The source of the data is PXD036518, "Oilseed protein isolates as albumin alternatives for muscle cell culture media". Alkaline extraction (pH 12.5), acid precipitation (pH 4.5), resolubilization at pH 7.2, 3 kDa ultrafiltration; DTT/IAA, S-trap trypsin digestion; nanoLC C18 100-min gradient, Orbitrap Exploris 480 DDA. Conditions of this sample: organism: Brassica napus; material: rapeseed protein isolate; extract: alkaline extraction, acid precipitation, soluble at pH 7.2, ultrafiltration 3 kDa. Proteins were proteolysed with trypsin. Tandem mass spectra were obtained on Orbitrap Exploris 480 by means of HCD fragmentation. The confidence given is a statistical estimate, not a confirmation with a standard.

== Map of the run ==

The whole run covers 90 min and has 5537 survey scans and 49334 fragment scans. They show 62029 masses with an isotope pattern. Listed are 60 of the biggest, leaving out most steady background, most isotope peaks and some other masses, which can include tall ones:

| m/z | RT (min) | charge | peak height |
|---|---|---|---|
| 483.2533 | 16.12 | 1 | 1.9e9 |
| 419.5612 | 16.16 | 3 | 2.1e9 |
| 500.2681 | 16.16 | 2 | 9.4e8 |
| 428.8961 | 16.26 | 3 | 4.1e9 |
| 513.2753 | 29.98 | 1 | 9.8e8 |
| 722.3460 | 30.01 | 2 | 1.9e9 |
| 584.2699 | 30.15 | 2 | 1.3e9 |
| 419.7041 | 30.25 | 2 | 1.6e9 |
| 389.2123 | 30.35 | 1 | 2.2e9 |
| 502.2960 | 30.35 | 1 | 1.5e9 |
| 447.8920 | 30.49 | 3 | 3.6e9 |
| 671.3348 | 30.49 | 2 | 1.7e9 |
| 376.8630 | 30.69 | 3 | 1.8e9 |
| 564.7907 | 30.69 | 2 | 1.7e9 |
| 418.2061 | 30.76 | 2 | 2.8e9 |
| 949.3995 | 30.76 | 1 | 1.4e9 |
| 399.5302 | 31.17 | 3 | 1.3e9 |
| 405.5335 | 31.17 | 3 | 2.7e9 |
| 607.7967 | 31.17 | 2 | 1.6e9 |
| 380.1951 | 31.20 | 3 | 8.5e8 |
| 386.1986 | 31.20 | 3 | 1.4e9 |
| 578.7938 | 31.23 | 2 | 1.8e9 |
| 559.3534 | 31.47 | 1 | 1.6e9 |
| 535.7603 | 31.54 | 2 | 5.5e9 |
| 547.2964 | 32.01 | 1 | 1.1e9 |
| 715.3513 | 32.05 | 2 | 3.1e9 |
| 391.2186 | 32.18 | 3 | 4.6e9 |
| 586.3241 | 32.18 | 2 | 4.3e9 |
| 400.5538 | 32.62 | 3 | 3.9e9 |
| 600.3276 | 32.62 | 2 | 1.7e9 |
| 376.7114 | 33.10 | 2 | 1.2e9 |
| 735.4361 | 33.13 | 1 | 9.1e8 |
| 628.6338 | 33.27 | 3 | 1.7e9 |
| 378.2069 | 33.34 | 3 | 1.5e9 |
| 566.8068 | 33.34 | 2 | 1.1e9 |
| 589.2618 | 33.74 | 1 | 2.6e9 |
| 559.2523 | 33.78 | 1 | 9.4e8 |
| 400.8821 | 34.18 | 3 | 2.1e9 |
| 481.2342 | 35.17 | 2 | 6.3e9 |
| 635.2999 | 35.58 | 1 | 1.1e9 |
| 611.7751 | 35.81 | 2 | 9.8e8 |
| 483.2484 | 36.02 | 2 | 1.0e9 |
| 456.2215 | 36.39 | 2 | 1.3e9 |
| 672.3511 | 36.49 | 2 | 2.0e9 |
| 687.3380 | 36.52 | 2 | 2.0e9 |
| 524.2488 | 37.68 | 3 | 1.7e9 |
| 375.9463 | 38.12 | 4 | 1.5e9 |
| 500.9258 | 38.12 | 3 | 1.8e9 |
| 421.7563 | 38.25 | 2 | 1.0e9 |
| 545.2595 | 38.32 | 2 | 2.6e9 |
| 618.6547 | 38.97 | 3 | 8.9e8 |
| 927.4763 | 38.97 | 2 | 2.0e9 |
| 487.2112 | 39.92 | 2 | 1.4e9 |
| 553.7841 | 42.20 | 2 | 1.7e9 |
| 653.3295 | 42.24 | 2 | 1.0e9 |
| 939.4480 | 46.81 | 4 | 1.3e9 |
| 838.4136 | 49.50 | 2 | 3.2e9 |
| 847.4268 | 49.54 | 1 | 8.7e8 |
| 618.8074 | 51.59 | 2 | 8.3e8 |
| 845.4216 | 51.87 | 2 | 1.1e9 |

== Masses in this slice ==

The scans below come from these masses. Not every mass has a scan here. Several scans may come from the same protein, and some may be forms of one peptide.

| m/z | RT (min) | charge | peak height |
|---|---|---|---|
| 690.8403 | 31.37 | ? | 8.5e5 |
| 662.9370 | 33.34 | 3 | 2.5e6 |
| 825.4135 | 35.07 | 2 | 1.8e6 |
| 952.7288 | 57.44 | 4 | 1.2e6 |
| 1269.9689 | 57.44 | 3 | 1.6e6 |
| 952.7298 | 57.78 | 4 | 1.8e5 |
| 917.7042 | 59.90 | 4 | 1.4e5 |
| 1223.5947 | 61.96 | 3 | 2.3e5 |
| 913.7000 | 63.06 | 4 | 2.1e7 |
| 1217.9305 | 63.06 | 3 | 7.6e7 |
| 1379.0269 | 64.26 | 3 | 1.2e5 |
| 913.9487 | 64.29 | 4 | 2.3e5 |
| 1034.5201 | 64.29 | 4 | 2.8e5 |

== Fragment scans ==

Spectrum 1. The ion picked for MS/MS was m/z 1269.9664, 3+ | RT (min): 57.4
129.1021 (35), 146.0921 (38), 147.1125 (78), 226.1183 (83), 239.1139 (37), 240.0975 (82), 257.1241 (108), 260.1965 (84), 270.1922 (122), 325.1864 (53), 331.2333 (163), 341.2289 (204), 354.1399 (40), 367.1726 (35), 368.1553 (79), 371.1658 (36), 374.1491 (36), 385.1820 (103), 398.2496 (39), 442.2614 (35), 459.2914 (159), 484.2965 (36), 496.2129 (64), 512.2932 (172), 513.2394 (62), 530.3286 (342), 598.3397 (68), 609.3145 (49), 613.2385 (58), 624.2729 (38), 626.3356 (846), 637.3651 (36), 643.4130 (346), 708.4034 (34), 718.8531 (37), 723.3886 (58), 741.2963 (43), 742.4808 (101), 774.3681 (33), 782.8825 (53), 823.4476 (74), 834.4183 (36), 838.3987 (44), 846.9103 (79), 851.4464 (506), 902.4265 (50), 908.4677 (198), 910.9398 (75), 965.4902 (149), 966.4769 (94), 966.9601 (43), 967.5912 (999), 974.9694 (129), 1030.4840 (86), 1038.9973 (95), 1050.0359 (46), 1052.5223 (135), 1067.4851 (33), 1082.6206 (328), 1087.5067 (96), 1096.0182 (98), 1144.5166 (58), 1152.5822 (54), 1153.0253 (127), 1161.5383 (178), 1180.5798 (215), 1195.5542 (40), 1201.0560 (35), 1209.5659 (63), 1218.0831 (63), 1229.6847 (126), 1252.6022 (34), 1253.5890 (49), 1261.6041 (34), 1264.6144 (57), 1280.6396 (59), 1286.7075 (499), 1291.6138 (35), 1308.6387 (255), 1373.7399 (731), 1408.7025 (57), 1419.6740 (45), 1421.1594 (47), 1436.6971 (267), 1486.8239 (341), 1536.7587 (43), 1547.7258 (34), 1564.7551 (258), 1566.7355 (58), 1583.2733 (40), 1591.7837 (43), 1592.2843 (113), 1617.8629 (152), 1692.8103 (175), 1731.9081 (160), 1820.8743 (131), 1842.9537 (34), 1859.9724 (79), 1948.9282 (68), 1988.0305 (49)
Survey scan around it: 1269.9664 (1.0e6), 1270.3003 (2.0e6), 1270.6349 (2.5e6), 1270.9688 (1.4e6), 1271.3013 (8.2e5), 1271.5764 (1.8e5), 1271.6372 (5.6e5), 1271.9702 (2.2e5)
Best hit: RLAGNNPQGGSQQQQQQQQNMLSGFDPQVLAQALK, probability 99%
Fragment assignments:
129.1021 → y1-18
147.1125 → y1
226.1183 → int PQ
257.1241 → int QQ
260.1965 → y2
270.1922 → b2
325.1864 → int PQV
331.2333 → y3
341.2289 → b3
371.1658 → int QQN
374.1491 → int QNM
385.1820 → int QQQ
398.2496 → b4
442.2614 → y4-17
459.2914 → y4
484.2965 → y9^2
512.2932 → b5
513.2394 → int QQQQ
530.3286 → y5
598.3397 → a6
609.3145 → b6-17
626.3356 → b6
637.3651 → int PQVLAQ
643.4130 → y6
718.8531 → b14^2
723.3886 → b7
742.4808 → y7
774.3681 → b15-17^2
782.8825 → b15^2
823.4476 → a8
834.4183 → b8-17
838.3987 → b16-17^2
846.9103 → b16^2
851.4464 → b8
902.4265 → b17-17^2
908.4677 → b9
910.9398 → b17^2
965.4902 → b10
967.5912 → y9
974.9694 → b18^2
1030.4840 → b19-17^2
1038.9973 → b19^2
1050.0359 → y19-17^2
1052.5223 → b11
1082.6206 → y10
1087.5067 → b20-17^2
1096.0182 → b20^2
1152.5822 → a12
1153.0253 → b21-17^2
1161.5383 → b21^2
1180.5798 → b12
1209.5659 → b22-17^2
1218.0831 → b22^2
1229.6847 → y11
1252.6022 → b23-18^2
1261.6041 → b23^2
1280.6396 → a13
1286.7075 → y12
1291.6138 → b13-17
1308.6387 → b13
1373.7399 → y13
1408.7025 → a14
1419.6740 → b14-17
1421.1594 → b26^2
1436.6971 → b14
1486.8239 → y14
1536.7587 → a15
1547.7258 → b15-17
1564.7551 → b15
1591.7837 → y29^2
1592.2843 → y29^2 13C
1617.8629 → y15
1692.8103 → b16
1731.9081 → y16
1820.8743 → b17
1842.9537 → y17-17
1859.9724 → y17
1948.9282 → b18
1988.0305 → y18

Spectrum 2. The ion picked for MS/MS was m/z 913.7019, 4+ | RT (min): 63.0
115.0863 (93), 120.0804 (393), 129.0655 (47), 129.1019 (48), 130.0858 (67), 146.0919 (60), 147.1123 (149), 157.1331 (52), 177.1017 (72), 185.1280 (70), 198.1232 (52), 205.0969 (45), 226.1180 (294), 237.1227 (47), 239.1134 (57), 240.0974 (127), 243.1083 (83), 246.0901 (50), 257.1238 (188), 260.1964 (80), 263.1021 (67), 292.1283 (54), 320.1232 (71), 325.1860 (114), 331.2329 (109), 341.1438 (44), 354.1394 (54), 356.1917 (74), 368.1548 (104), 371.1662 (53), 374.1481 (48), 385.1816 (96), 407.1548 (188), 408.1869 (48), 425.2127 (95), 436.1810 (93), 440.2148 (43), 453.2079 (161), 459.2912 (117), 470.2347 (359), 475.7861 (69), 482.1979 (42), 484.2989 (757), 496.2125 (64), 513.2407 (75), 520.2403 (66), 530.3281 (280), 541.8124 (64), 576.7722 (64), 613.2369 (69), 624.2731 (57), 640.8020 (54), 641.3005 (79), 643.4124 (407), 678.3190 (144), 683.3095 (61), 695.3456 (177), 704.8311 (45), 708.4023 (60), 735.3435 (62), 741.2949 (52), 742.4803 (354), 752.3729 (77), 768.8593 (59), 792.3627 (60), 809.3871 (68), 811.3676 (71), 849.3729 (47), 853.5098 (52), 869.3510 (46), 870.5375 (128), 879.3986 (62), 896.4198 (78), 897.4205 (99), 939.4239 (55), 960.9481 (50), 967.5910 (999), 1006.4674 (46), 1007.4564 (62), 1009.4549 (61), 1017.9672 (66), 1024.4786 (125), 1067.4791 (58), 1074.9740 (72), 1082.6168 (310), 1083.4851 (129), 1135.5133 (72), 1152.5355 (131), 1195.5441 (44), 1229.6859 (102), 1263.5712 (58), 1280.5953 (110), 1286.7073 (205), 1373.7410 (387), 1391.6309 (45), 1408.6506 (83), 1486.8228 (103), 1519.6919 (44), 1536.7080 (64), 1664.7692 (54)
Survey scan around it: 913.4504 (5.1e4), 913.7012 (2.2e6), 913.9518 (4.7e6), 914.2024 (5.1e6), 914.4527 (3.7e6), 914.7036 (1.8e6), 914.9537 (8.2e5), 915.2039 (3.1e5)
Against scan 1, the neutral mass is about 156.10 Da lighter. The peaks in common include that scan's y7, y9, y9^2, y10, y11, y12, y13 and y14. Shifted by that mass: scan 1's b3 to 185.1280 (b2 here), b5 to 356.1917 (b4 here), b6 to 470.2347 (b5 here), b8 to 695.3456 (b7 here), b9 to 752.3729 (b8 here).
Best hit: LAGNNPQGGSQQQQQQQQNMLSGFDPQVLAQALK, probability 99%
Fragment assignments:
120.0804 → imm F
129.0655 → int AG
129.1019 → y1-18
130.0858 → y1-17
147.1123 → y1
157.1331 → a2
177.1017 → int GF-28
185.1280 → b2
198.1232 → int PQ-28
205.0969 → int GF
226.1180 → int PQ
243.1083 → int QN
246.0901 → int NM
257.1238 → int QQ
260.1964 → y2
263.1021 → int FD
292.1283 → int SGF
320.1232 → int GFD
325.1860 → int PQV
331.2329 → y3
341.1438 → int DPQ
356.1917 → b4
371.1662 → int QQN
374.1481 → int QNM
385.1816 → int QQQ
407.1548 → int SGFD
440.2148 → int DPQV
453.2079 → b5-17
459.2912 → y4
470.2347 → b5
475.7861 → y9-17^2
484.2989 → y9^2
513.2407 → int QQQQ
530.3281 → y5
541.8124 → y10^2
643.4124 → y6
678.3190 → b7-17
695.3456 → b7
735.3435 → b8-17
742.4803 → y7
752.3729 → b8
792.3627 → b9-17
809.3871 → b9
853.5098 → y8-17
870.5375 → y8
879.3986 → b10-17
896.4198 → b10
967.5910 → y9
1006.4674 → b11-18
1007.4564 → b11-17
1024.4786 → b11
1082.6168 → y10
1135.5133 → b12-17
1152.5355 → b12
1229.6859 → y11
1263.5712 → b13-17
1280.5953 → b13
1286.7073 → y12
1373.7410 → y13
1391.6309 → b14-17
1408.6506 → b14
1486.8228 → y14
1519.6919 → b15-17
1536.7080 → b15
1664.7692 → b16

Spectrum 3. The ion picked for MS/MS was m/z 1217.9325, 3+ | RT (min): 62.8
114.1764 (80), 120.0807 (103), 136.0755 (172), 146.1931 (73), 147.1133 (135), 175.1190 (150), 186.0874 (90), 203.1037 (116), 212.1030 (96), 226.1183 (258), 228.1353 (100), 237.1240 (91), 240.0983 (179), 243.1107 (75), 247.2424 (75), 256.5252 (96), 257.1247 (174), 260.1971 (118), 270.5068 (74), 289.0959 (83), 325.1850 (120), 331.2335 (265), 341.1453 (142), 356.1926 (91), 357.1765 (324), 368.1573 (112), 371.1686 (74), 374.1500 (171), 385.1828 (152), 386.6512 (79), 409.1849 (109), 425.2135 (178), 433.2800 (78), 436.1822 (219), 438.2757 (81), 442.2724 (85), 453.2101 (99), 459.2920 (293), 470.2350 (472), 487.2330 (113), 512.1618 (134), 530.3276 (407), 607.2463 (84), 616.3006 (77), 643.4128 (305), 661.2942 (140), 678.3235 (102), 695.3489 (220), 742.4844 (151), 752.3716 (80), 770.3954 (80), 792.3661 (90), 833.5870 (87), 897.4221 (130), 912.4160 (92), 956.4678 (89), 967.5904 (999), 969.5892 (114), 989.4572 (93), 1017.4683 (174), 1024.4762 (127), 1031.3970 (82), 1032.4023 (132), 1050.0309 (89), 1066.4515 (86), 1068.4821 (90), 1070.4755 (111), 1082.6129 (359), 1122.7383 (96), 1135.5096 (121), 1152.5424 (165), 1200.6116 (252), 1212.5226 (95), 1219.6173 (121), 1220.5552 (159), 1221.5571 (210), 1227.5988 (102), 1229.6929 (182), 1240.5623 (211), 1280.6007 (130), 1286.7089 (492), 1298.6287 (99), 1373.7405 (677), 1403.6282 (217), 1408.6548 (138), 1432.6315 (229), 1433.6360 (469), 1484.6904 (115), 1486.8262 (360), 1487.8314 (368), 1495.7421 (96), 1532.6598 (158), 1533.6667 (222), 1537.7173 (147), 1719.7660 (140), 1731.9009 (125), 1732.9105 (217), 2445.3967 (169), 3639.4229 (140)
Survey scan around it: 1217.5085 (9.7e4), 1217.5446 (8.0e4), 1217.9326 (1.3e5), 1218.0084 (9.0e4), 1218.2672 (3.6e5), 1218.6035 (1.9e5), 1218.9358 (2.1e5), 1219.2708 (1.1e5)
The same neutral mass as scan 2, in a different charge state and at about the same time. Recurring here: scan 2's y6, y7, y9, y10, y11, y12, y13 and y14.
Best hit: LAGNNPQGGSQQQQQQQQNMLSGFDPQVLAQALK, probability 99%
Fragment assignments:
120.0807 → imm F
147.1133 → y1
186.0874 → int QG
212.1030 → int NP
226.1183 → int PQ
228.1353 → int QV
243.1107 → int QN
257.1247 → int QQ
260.1971 → y2
325.1850 → int PQV
331.2335 → y3
341.1453 → int DPQ
356.1926 → b4
371.1686 → int QQN
374.1500 → int QNM
385.1828 → int QQQ
442.2724 → y4-17
453.2101 → b5-17
459.2920 → y4
470.2350 → b5
487.2330 → int QNML
530.3276 → y5
643.4128 → y6
678.3235 → b7-17
695.3489 → b7
742.4844 → y7
752.3716 → b8
792.3661 → b9-17
967.5904 → y9
1024.4762 → b11
1050.0309 → y19-17^2
1082.6129 → y10
1135.5096 → b12-17
1152.5424 → b12
1229.6929 → y11
1280.6007 → b13
1286.7089 → y12
1373.7405 → y13
1408.6548 → b14
1486.8262 → y14
1487.8314 → y14 13C
1731.9009 → y16
1732.9105 → y16 13C

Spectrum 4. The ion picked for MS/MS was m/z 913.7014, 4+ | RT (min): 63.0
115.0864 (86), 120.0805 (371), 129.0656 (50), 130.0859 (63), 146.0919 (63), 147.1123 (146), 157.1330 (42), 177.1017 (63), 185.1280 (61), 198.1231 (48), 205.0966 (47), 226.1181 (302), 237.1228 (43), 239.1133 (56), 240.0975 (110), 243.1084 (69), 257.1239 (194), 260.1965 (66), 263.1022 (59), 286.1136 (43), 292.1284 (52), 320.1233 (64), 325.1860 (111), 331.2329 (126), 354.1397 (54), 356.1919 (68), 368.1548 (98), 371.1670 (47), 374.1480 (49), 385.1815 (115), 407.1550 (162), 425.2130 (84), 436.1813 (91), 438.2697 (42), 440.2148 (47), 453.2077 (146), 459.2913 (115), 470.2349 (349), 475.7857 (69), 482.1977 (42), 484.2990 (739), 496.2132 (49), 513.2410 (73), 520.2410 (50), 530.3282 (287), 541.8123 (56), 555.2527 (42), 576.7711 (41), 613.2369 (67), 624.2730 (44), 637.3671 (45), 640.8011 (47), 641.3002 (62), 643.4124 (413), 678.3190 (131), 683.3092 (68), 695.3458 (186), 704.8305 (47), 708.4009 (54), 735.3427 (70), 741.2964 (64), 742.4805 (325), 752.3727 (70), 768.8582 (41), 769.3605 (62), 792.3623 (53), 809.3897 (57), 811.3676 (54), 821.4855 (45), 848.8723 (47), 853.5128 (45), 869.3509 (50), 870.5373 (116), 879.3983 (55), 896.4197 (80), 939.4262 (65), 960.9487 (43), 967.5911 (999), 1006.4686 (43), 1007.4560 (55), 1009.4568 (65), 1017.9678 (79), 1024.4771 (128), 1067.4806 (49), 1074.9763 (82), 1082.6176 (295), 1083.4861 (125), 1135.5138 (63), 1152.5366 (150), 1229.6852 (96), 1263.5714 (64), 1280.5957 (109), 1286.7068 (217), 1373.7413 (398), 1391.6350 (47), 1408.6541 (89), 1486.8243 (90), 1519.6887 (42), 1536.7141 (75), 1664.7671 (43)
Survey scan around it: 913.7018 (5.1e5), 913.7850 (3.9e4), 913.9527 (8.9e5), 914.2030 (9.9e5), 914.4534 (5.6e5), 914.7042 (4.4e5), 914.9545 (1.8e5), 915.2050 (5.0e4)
The same neutral mass as scan 3, in a different charge state and at about the same time. Recurring here: scan 3's y6, y7, y9, y10, y11, y12, y13 and y14.
Best hit: LAGNNPQGGSQQQQQQQQNMLSGFDPQVLAQALK, probability 99%
Fragment assignments:
120.0805 → imm F
129.0656 → int AG
130.0859 → y1-17
147.1123 → y1
157.1330 → a2
177.1017 → int GF-28
185.1280 → b2
198.1231 → int PQ-28
205.0966 → int GF
226.1181 → int PQ
243.1084 → int QN
257.1239 → int QQ
260.1965 → y2
263.1022 → int FD
286.1136 → int GNN
292.1284 → int SGF
320.1233 → int GFD
325.1860 → int PQV
331.2329 → y3
356.1919 → b4
371.1670 → int QQN
374.1480 → int QNM
385.1815 → int QQQ
407.1550 → int SGFD
438.2697 → int PQVL
440.2148 → int DPQV
453.2077 → b5-17
459.2913 → y4
470.2349 → b5
475.7857 → y9-17^2
484.2990 → y9^2
513.2410 → int QQQQ
530.3282 → y5
541.8123 → y10^2
555.2527 → int PQGGSQ
637.3671 → int PQVLAQ
643.4124 → y6
678.3190 → b7-17
695.3458 → b7
735.3427 → b8-17
742.4805 → y7
752.3727 → b8
792.3623 → b9-17
809.3897 → b9
853.5128 → y8-17
870.5373 → y8
879.3983 → b10-17
896.4197 → b10
967.5911 → y9
1006.4686 → b11-18
1007.4560 → b11-17
1024.4771 → b11
1082.6176 → y10
1135.5138 → b12-17
1152.5366 → b12
1229.6852 → y11
1263.5714 → b13-17
1280.5957 → b13
1286.7068 → y12
1373.7413 → y13
1391.6350 → b14-17
1408.6541 → b14
1486.8243 → y14
1519.6887 → b15-17
1536.7141 → b15
1664.7671 → b16

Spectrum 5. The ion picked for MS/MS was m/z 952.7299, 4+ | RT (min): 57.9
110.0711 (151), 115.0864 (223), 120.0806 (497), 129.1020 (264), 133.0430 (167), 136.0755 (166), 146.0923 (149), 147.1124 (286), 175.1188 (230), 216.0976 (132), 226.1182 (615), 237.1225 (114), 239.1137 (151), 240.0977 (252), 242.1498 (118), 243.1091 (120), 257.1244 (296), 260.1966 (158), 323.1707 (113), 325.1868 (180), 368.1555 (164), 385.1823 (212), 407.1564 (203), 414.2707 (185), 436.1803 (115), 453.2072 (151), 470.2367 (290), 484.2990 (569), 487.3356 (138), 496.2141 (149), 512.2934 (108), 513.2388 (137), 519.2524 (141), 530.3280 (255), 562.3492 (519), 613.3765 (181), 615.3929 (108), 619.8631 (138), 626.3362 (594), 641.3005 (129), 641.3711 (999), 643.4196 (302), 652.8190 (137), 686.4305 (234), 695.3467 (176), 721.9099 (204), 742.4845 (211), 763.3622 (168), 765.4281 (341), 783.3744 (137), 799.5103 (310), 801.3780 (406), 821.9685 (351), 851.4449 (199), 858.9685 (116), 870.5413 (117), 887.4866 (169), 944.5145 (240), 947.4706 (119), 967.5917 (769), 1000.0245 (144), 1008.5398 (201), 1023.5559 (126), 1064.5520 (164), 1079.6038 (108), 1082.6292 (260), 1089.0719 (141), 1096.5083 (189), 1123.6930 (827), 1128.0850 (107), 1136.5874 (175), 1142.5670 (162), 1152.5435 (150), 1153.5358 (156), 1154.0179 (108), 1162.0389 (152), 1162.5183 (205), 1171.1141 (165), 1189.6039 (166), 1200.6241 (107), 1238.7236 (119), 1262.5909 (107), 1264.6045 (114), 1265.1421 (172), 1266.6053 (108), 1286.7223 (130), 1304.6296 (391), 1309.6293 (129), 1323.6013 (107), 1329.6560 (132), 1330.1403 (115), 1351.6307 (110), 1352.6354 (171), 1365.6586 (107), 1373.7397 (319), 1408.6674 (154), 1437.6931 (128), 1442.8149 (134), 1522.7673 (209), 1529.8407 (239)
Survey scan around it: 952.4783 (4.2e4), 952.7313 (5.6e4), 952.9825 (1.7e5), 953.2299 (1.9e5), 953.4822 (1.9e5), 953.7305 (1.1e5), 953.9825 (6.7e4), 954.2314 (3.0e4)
Same neutral mass and time as scan 1, whose y5, y6, y7, y9, y9^2, y10, y12 and y13 recur. So this is probably the same peptide, though this scan can't settle it alone.
Best hit: no peptide assigned

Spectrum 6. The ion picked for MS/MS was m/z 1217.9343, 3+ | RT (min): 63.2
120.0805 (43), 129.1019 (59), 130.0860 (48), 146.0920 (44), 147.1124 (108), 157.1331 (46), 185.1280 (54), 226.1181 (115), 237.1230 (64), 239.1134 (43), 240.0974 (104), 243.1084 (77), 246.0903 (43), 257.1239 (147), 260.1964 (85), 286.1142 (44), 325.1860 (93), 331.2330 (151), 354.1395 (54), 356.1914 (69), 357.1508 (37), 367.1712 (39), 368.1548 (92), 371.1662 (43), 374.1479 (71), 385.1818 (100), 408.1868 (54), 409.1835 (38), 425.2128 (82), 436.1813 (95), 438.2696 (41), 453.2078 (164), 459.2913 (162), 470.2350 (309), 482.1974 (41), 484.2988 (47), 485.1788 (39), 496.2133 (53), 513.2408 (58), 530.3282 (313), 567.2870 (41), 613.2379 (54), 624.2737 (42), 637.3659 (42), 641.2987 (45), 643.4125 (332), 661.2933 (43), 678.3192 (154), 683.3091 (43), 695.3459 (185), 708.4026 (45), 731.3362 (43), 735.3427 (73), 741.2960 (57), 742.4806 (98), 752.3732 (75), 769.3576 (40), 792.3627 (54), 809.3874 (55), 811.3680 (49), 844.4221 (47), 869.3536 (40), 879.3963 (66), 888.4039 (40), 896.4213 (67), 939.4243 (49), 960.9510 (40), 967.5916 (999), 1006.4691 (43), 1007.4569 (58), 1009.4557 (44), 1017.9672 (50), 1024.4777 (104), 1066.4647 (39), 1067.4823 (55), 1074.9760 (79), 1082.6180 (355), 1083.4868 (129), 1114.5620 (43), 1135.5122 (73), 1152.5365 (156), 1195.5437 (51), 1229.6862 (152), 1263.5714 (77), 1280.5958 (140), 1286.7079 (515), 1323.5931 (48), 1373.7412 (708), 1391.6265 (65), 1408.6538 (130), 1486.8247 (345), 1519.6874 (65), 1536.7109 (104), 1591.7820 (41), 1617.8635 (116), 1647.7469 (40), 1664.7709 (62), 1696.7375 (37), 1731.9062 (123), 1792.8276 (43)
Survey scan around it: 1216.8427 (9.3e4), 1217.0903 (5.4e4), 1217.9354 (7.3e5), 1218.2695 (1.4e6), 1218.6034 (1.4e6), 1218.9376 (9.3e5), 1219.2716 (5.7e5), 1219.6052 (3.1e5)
Same neutral mass as scan 2, at another charge and at about the same time. The peaks in common include that scan's y7, y9, y9^2, y10, y11, y12, y13 and y14.
Best hit: LAGNNPQGGSQQQQQQQQNMLSGFDPQVLAQALK, probability 99%
Fragment assignments:
120.0805 → imm F
129.1019 → y1-18
130.0860 → y1-17
147.1124 → y1
157.1331 → a2
185.1280 → b2
226.1181 → int PQ
243.1084 → int QN
246.0903 → int NM
257.1239 → int QQ
260.1964 → y2
286.1142 → int GNN
325.1860 → int PQV
331.2330 → y3
356.1914 → b4
357.1508 → int AGNN
371.1662 → int QQN
374.1479 → int QNM
385.1818 → int QQQ
438.2696 → int PQVL
453.2078 → b5-17
459.2913 → y4
470.2350 → b5
484.2988 → y9^2
513.2408 → int QQQQ
530.3282 → y5
567.2870 → b6
637.3659 → int PQVLAQ
643.4125 → y6
678.3192 → b7-17
695.3459 → b7
735.3427 → b8-17
742.4806 → y7
752.3732 → b8
792.3627 → b9-17
809.3874 → b9
879.3963 → b10-17
896.4213 → b10
967.5916 → y9
1006.4691 → b11-18
1007.4569 → b11-17
1024.4777 → b11
1082.6180 → y10
1135.5122 → b12-17
1152.5365 → b12
1229.6862 → y11
1263.5714 → b13-17
1280.5958 → b13
1286.7079 → y12
1373.7412 → y13
1391.6265 → b14-17
1408.6538 → b14
1486.8247 → y14
1519.6874 → b15-17
1536.7109 → b15
1591.7820 → y29^2
1617.8635 → y15
1647.7469 → b16-17
1664.7709 → b16
1731.9062 → y16
1792.8276 → b17

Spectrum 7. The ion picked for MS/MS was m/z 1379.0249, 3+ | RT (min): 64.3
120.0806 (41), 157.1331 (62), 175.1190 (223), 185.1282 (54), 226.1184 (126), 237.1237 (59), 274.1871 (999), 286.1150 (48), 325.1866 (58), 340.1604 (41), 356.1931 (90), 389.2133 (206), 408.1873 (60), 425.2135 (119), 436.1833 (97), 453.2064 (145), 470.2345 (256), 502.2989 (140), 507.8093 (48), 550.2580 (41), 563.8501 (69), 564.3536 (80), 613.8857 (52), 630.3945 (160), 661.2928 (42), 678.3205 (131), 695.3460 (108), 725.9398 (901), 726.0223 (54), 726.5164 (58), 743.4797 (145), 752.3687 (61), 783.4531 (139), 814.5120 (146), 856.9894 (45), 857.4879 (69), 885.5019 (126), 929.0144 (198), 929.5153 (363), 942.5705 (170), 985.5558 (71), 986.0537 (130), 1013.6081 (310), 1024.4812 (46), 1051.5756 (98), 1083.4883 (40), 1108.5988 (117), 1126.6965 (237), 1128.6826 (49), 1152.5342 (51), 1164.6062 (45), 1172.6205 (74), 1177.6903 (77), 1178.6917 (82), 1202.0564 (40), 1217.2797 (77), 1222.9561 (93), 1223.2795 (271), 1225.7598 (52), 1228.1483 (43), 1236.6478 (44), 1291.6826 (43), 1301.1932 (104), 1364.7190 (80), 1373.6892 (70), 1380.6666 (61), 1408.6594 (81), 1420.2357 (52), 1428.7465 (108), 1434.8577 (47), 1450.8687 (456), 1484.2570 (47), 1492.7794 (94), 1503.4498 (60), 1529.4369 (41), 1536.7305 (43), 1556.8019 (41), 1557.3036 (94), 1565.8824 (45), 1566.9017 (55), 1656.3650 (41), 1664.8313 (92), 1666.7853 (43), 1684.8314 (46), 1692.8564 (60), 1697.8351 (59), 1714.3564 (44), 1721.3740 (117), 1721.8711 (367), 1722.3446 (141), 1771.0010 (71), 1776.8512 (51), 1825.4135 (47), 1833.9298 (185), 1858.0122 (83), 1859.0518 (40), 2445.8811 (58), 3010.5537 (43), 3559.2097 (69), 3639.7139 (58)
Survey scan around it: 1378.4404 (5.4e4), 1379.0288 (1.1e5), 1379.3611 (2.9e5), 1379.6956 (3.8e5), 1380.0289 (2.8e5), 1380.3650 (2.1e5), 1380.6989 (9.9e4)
Relative to scan 6, this peptide measures about 483.27 Da heavier. Recurring here: that scan's b2, b4, b5, b7, b8, b11, b12 and b14. Shifted by that mass: that scan's y1 to 630.3945 (y5 here), y2 to 743.4797 (y6 here), y3 to 814.5120 (y7 here), y4 to 942.5705 (y8 here), y5 to 1013.6081 (y9 here).
Best hit: LAGNNPQGGSQQQQQQQQNMLSGFDPQVLAQALKIDVR, probability 99%
Fragment assignments:
120.0806 → imm F
157.1331 → a2
175.1190 → y1
185.1282 → b2
226.1184 → int PQ
274.1871 → y2
286.1150 → int GNN
325.1866 → int PQV
340.1604 → int NPQ
356.1931 → b4
389.2133 → y3
453.2064 → b5-17
470.2345 → b5
502.2989 → y4
550.2580 → b6-17
563.8501 → y10^2
564.3536 → y10^2 13C
630.3945 → y5
678.3205 → b7-17
695.3460 → b7
725.9398 → y13^2
743.4797 → y6
752.3687 → b8
783.4531 → y14^2
814.5120 → y7
856.9894 → y15^2
857.4879 → y15^2 13C
885.5019 → y16^2
929.0144 → y17^2
929.5153 → y17^2 13C
942.5705 → y8
985.5558 → y18^2
986.0537 → y18^2 13C
1013.6081 → y9
1024.4812 → b11
1126.6965 → y10
1152.5342 → b12
1225.7598 → y11
1291.6826 → y23-17^2
1380.6666 → a14
1408.6594 → b14
1450.8687 → y13

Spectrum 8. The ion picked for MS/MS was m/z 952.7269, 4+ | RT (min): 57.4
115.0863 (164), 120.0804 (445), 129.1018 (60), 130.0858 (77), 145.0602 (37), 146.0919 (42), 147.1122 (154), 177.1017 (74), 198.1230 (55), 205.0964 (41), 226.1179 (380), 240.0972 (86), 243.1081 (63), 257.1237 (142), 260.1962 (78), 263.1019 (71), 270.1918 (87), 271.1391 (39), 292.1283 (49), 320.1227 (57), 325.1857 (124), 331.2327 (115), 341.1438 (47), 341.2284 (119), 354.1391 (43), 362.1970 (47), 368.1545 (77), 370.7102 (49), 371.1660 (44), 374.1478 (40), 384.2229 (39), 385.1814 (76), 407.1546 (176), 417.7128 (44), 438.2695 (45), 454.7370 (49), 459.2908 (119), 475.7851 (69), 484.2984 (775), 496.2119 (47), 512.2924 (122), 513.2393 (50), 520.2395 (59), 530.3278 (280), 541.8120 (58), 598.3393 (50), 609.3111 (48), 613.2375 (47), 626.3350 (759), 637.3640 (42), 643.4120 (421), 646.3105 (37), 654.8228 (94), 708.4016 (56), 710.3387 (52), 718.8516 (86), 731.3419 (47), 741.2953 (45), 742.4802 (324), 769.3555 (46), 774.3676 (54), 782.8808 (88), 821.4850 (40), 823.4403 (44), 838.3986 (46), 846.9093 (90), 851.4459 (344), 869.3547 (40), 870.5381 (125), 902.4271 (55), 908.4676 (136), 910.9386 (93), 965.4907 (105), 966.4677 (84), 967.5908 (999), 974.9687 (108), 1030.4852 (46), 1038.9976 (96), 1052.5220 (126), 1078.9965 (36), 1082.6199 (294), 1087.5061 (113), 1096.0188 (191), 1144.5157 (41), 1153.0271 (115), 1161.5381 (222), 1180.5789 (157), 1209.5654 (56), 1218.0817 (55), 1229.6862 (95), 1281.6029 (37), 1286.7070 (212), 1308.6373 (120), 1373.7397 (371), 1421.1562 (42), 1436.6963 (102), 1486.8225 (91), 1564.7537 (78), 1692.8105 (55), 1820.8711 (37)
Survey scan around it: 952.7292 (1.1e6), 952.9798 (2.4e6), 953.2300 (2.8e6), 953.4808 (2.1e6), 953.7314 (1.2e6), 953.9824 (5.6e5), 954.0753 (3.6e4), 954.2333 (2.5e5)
The same neutral mass as scan 1, at another charge and at about the same time. Recurring here: that scan's y7, y9, y9^2, y10, y11, y12, y13 and y14.
Best hit: RLAGNNPQGGSQQQQQQQQNMLSGFDPQVLAQALK, probability 99%
Fragment assignments:
120.0804 → imm F
129.1018 → y1-18
130.0858 → y1-17
145.0602 → int GS
147.1122 → y1
177.1017 → int GF-28
198.1230 → int PQ-28
205.0964 → int GF
226.1179 → int PQ
243.1081 → int QN
257.1237 → int QQ
260.1962 → y2
263.1019 → int FD
270.1918 → b2
271.1391 → int AQA
292.1283 → int SGF
320.1227 → int GFD
325.1857 → int PQV
331.2327 → y3
341.1438 → int DPQ
341.2284 → b3
362.1970 → b7^2
371.1660 → int QQN
374.1478 → int QNM
384.2229 → int LAQA
385.1814 → int QQQ
407.1546 → int SGFD
417.7128 → b8-17^2
438.2695 → int PQVL
454.7370 → b9^2
459.2908 → y4
475.7851 → y9-17^2
484.2984 → y9^2
512.2924 → b5
513.2393 → int QQQQ
530.3278 → y5
541.8120 → y10^2
598.3393 → a6
609.3111 → b6-17
626.3350 → b6
637.3640 → int PQVLAQ
643.4120 → y6
646.3105 → b13-17^2
654.8228 → b13^2
710.3387 → b14-17^2
718.8516 → b14^2
742.4802 → y7
774.3676 → b15-17^2
782.8808 → b15^2
838.3986 → b16-17^2
846.9093 → b16^2
851.4459 → b8
870.5381 → y8
902.4271 → b17-17^2
908.4676 → b9
910.9386 → b17^2
965.4907 → b10
967.5908 → y9
974.9687 → b18^2
1030.4852 → b19-17^2
1038.9976 → b19^2
1052.5220 → b11
1082.6199 → y10
1087.5061 → b20-17^2
1096.0188 → b20^2
1153.0271 → b21-17^2
1161.5381 → b21^2
1180.5789 → b12
1209.5654 → b22-17^2
1218.0817 → b22^2
1229.6862 → y11
1281.6029 → b24-17^2
1286.7070 → y12
1308.6373 → b13
1373.7397 → y13
1421.1562 → b26^2
1436.6963 → b14
1486.8225 → y14
1564.7537 → b15
1692.8105 → b16
1820.8711 → b17

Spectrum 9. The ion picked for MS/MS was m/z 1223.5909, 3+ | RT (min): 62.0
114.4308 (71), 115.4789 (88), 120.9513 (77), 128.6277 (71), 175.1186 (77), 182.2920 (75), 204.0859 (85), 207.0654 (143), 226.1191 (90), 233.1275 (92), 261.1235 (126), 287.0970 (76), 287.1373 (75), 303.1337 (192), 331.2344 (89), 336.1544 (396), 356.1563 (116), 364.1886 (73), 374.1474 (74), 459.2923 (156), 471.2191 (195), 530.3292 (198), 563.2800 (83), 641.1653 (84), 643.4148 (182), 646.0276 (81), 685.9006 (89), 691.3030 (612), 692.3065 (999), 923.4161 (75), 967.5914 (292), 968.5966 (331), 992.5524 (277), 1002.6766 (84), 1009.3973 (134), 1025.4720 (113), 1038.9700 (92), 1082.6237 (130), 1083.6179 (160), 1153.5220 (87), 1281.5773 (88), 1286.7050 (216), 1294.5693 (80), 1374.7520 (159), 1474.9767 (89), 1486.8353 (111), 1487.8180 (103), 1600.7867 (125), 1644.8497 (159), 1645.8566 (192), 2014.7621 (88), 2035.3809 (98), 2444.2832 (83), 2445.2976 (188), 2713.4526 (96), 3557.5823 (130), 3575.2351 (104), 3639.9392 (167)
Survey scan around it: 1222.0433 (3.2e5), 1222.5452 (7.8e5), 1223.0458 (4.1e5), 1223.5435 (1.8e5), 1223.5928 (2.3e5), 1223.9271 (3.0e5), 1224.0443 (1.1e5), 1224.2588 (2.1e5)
Best hit: LAGNN(+0.98)PQGGSQQQQQQQQNM(+15.99)LSGFDPQVLAQALK, probability 50%; or LAGN(+0.98)NPQGGSQQQQQQQQNM(+15.99)LSGFDPQVLAQALK, probability 40%
Fragment assignments (best match):
287.0970 → int GNN(+0.98)
331.2344 → y3
459.2923 → y4
471.2191 → b5
530.3292 → y5
643.4148 → y6
967.5914 → y9
968.5966 → y9 13C
1025.4720 → b11
1082.6237 → y10
1083.6179 → y10 13C
1153.5220 → b12
1281.5773 → b13
1286.7050 → y12
1486.8353 → y14

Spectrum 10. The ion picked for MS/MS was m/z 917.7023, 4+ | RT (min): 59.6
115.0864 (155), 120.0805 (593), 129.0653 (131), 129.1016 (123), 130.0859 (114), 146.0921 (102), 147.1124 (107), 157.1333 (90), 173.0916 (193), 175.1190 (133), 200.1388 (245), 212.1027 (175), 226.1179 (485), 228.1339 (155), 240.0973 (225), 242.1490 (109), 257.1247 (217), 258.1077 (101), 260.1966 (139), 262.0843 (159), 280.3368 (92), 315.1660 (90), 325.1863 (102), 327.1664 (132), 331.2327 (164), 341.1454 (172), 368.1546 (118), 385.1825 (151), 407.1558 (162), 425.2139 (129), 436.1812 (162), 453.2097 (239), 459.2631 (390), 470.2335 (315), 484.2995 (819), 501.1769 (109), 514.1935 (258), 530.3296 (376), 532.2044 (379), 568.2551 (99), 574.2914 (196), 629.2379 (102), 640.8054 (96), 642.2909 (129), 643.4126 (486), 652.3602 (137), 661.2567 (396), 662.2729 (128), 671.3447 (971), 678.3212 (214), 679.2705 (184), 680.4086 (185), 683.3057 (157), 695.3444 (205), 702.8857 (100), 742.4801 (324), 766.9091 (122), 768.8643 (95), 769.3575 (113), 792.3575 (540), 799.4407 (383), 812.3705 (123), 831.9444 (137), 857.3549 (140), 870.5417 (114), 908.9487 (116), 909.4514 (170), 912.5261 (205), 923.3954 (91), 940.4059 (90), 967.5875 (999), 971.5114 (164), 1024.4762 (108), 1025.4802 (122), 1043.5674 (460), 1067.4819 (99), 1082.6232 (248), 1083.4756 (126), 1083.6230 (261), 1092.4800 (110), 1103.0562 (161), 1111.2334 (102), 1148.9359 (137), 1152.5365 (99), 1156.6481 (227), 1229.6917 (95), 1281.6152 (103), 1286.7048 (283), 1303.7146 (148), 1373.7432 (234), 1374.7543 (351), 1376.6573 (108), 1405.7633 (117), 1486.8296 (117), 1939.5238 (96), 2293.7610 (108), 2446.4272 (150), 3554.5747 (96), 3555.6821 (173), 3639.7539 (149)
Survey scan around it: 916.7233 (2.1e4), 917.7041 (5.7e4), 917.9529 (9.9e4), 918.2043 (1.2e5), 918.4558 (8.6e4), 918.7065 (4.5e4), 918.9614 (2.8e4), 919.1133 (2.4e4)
Compared with scan 6, the neutral mass is about 16.00 Da heavier. Recurring here: scan 6's y7, y9, y9^2, y10, y11, y12, y13 and y14.
Best hit: LAGNNPQGGSQQQQQQQQNM(+15.99)LSGFDPQVLAQALK, probability 99%
Fragment assignments:
120.0805 → imm F
129.1016 → y1-18
130.0859 → y1-17
147.1124 → y1
157.1333 → a2
242.1490 → b3
260.1966 → y2
325.1863 → int PQV
331.2327 → y3
341.1454 → int DPQ
385.1825 → int QQQ
407.1558 → int SGFD
453.2097 → b5-17
470.2335 → b5
484.2995 → y9^2
530.3296 → y5
643.4126 → y6
678.3212 → b7-17
695.3444 → b7
742.4801 → y7
792.3575 → b9-17
870.5417 → y8
967.5875 → y9
1024.4762 → b11
1025.4802 → b11 13C
1082.6232 → y10
1083.6230 → y10 13C
1152.5365 → b12
1229.6917 → y11
1286.7048 → y12
1373.7432 → y13
1374.7543 → y13 13C
1486.8296 → y14

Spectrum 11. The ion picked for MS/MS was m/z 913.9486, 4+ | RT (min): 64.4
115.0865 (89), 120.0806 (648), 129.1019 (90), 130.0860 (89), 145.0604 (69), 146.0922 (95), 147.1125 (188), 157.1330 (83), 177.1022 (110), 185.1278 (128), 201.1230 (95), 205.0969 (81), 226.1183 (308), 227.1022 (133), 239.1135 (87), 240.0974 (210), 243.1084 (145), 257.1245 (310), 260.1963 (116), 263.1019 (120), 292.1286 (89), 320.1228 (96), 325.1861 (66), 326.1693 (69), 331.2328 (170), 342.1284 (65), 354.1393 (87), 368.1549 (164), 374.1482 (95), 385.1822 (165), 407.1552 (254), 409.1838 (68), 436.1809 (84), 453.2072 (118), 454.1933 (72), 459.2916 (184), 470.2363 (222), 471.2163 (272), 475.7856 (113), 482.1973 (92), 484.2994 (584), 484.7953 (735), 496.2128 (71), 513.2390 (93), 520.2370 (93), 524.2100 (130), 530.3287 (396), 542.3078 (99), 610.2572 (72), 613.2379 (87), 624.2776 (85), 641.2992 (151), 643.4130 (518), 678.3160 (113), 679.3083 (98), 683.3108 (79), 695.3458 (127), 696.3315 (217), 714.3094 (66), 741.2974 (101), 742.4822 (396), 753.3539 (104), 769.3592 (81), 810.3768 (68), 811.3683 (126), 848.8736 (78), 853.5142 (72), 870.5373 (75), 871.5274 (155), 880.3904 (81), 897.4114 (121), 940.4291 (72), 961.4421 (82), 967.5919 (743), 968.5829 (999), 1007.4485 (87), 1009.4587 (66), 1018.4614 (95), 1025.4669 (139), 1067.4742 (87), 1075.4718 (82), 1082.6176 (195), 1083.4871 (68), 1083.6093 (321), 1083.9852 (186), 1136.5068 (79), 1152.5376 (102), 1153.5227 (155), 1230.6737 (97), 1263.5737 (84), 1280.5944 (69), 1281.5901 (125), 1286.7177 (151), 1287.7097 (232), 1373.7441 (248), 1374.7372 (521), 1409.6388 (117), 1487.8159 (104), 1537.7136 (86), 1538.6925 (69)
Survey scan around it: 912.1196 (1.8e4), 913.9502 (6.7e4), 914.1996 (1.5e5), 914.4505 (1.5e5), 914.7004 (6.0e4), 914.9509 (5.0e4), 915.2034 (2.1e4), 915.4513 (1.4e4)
Best hit: LAGN(+0.98)NPQGGSQQQQQQQQNMLSGFDPQVLAQALK, probability 50%; or LAGNN(+0.98)PQGGSQQQQQQQQNMLSGFDPQVLAQALK, probability 45%; or LAGNNPQ(+0.98)GGSQQQQQQQQNMLSGFDPQVLAQALK, probability 5%
Fragment assignments (best match):
120.0806 → imm F
129.1019 → y1-18
130.0860 → y1-17
145.0604 → int GS
147.1125 → y1
157.1330 → a2
177.1022 → int GF-28
185.1278 → b2
201.1230 → int LS
205.0969 → int GF
226.1183 → int PQ
243.1084 → int QN
257.1245 → int QQ
260.1963 → y2
263.1019 → int FD
292.1286 → int SGF
320.1228 → int GFD
325.1861 → int PQV
331.2328 → y3
374.1482 → int QNM
385.1822 → int QQQ
407.1552 → int SGFD
453.2072 → b5-18
454.1933 → b5-17
459.2916 → y4
471.2163 → b5
475.7856 → y9-17^2
484.2994 → y9^2
513.2390 → int QQQQ
530.3287 → y5
643.4130 → y6
678.3160 → b7-18
679.3083 → b7-17
696.3315 → b7
742.4822 → y7
753.3539 → b8
810.3768 → b9
853.5142 → y8-17
870.5373 → y8
880.3904 → b10-17
897.4114 → b10
967.5919 → y9
1007.4485 → b11-18
1025.4669 → b11
1082.6176 → y10
1136.5068 → b12-17
1153.5227 → b12
1263.5737 → b13-18
1281.5901 → b13
1286.7177 → y12
1287.7097 → y12 13C
1373.7441 → y13
1409.6388 → b14
1537.7136 → b15

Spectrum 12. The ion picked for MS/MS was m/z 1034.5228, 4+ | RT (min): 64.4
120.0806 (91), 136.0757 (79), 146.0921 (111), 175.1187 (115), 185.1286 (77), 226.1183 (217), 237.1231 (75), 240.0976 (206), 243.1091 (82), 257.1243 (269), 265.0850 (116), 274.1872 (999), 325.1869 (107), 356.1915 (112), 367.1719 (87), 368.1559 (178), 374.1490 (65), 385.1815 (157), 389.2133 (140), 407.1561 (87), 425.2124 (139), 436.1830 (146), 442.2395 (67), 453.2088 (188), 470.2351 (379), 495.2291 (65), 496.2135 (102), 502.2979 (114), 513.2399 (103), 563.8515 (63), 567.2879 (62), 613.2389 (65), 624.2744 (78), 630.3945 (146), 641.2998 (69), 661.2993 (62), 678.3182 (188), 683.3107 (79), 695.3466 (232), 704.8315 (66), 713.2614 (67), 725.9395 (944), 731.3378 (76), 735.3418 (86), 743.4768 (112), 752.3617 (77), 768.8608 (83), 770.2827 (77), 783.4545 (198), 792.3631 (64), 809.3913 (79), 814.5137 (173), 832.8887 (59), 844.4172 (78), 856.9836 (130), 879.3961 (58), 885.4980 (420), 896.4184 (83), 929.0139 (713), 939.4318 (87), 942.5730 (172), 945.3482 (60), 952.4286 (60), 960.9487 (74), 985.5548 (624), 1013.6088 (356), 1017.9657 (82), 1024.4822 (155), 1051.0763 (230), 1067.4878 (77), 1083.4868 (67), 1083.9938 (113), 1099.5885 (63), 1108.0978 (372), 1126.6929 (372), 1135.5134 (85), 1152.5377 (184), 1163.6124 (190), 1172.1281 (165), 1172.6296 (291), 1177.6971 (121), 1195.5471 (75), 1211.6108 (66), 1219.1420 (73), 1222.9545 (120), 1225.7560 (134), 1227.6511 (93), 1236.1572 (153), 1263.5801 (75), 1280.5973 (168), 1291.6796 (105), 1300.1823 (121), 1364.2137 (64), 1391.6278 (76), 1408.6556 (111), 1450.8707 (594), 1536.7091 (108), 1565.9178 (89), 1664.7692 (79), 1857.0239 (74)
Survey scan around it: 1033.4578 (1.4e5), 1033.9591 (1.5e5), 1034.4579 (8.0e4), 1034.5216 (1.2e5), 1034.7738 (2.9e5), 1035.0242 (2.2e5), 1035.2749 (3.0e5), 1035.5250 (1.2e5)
The same neutral mass as scan 7, at another charge and at about the same time. Shared peaks include scan 7's y11, y13, y13^2, y14^2, y15^2, y16^2, y17^2 and y18^2.
Best hit: LAGNNPQGGSQQQQQQQQNMLSGFDPQVLAQALKIDVR, probability 99%
Fragment assignments:
120.0806 → imm F
175.1187 → y1
185.1286 → b2
226.1183 → int PQ
243.1091 → int QN
257.1243 → int QQ
274.1872 → y2
325.1869 → int PQV
356.1915 → b4
374.1490 → int QNM
385.1815 → int QQQ
389.2133 → y3
407.1561 → int SGFD
442.2395 → a5
453.2088 → b5-17
470.2351 → b5
502.2979 → y4
513.2399 → int QQQQ
563.8515 → y10^2
567.2879 → b6
630.3945 → y5
678.3182 → b7-17
695.3466 → b7
725.9395 → y13^2
735.3418 → b8-17
743.4768 → y6
752.3617 → b8
783.4545 → y14^2
792.3631 → b9-17
809.3913 → b9
814.5137 → y7
856.9836 → y15^2
879.3961 → b10-17
885.4980 → y16^2
896.4184 → b10
929.0139 → y17^2
942.5730 → y8
985.5548 → y18^2
1013.6088 → y9
1024.4822 → b11
1051.0763 → y19^2
1099.5885 → y20-17^2
1108.0978 → y20^2
1126.6929 → y10
1135.5134 → b12-17
1152.5377 → b12
1163.6124 → y21-17^2
1172.1281 → y21^2
1172.6296 → y21^2 13C
1225.7560 → y11
1227.6511 → y22-17^2
1236.1572 → y22^2
1263.5801 → b13-17
1280.5973 → b13
1291.6796 → y23-17^2
1300.1823 → y23^2
1364.2137 → y24^2
1391.6278 → b14-17
1408.6556 → b14
1450.8707 → y13
1536.7091 → b15
1664.7692 → b16
1857.0239 → y17

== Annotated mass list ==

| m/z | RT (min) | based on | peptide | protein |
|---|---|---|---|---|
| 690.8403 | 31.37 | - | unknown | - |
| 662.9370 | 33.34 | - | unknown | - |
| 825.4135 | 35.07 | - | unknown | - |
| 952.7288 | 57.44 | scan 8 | RLAGNNPQGGSQQQQQQQQNMLSGFDPQVLAQALK | CRU1 |
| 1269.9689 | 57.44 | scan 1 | RLAGNNPQGGSQQQQQQQQNMLSGFDPQVLAQALK | CRU1 |
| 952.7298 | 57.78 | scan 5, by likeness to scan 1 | RLAGNNPQGGSQQQQQQQQNMLSGFDPQVLAQALK | CRU1 |
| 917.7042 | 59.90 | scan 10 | LAGNNPQGGSQQQQQQQQNM(+15.99)LSGFDPQVLAQALK | CRU1 |
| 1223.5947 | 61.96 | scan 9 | LAGNN(+0.98)PQGGSQQQQQQQQNM(+15.99)LSGFDPQVLAQALK (site uncertain) | CRU1 |
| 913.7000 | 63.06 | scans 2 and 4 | LAGNNPQGGSQQQQQQQQNMLSGFDPQVLAQALK | CRU1 |
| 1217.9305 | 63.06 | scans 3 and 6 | LAGNNPQGGSQQQQQQQQNMLSGFDPQVLAQALK | CRU1 |
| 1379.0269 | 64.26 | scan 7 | LAGNNPQGGSQQQQQQQQNMLSGFDPQVLAQALKIDVR | CRU1 |
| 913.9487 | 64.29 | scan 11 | LAGN(+0.98)NPQGGSQQQQQQQQNMLSGFDPQVLAQALK (site uncertain) | CRU1 |
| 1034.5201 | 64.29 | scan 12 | LAGNNPQGGSQQQQQQQQNMLSGFDPQVLAQALKIDVR | CRU1 |

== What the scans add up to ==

- Scans 1, 2, 3, 4, 6, 7, 8, 9, 10, 11 and 12: 3 peptides of Cruciferin CRU1 (CRU1, P33525). These scans cover residues 230-268 of its 509 residues.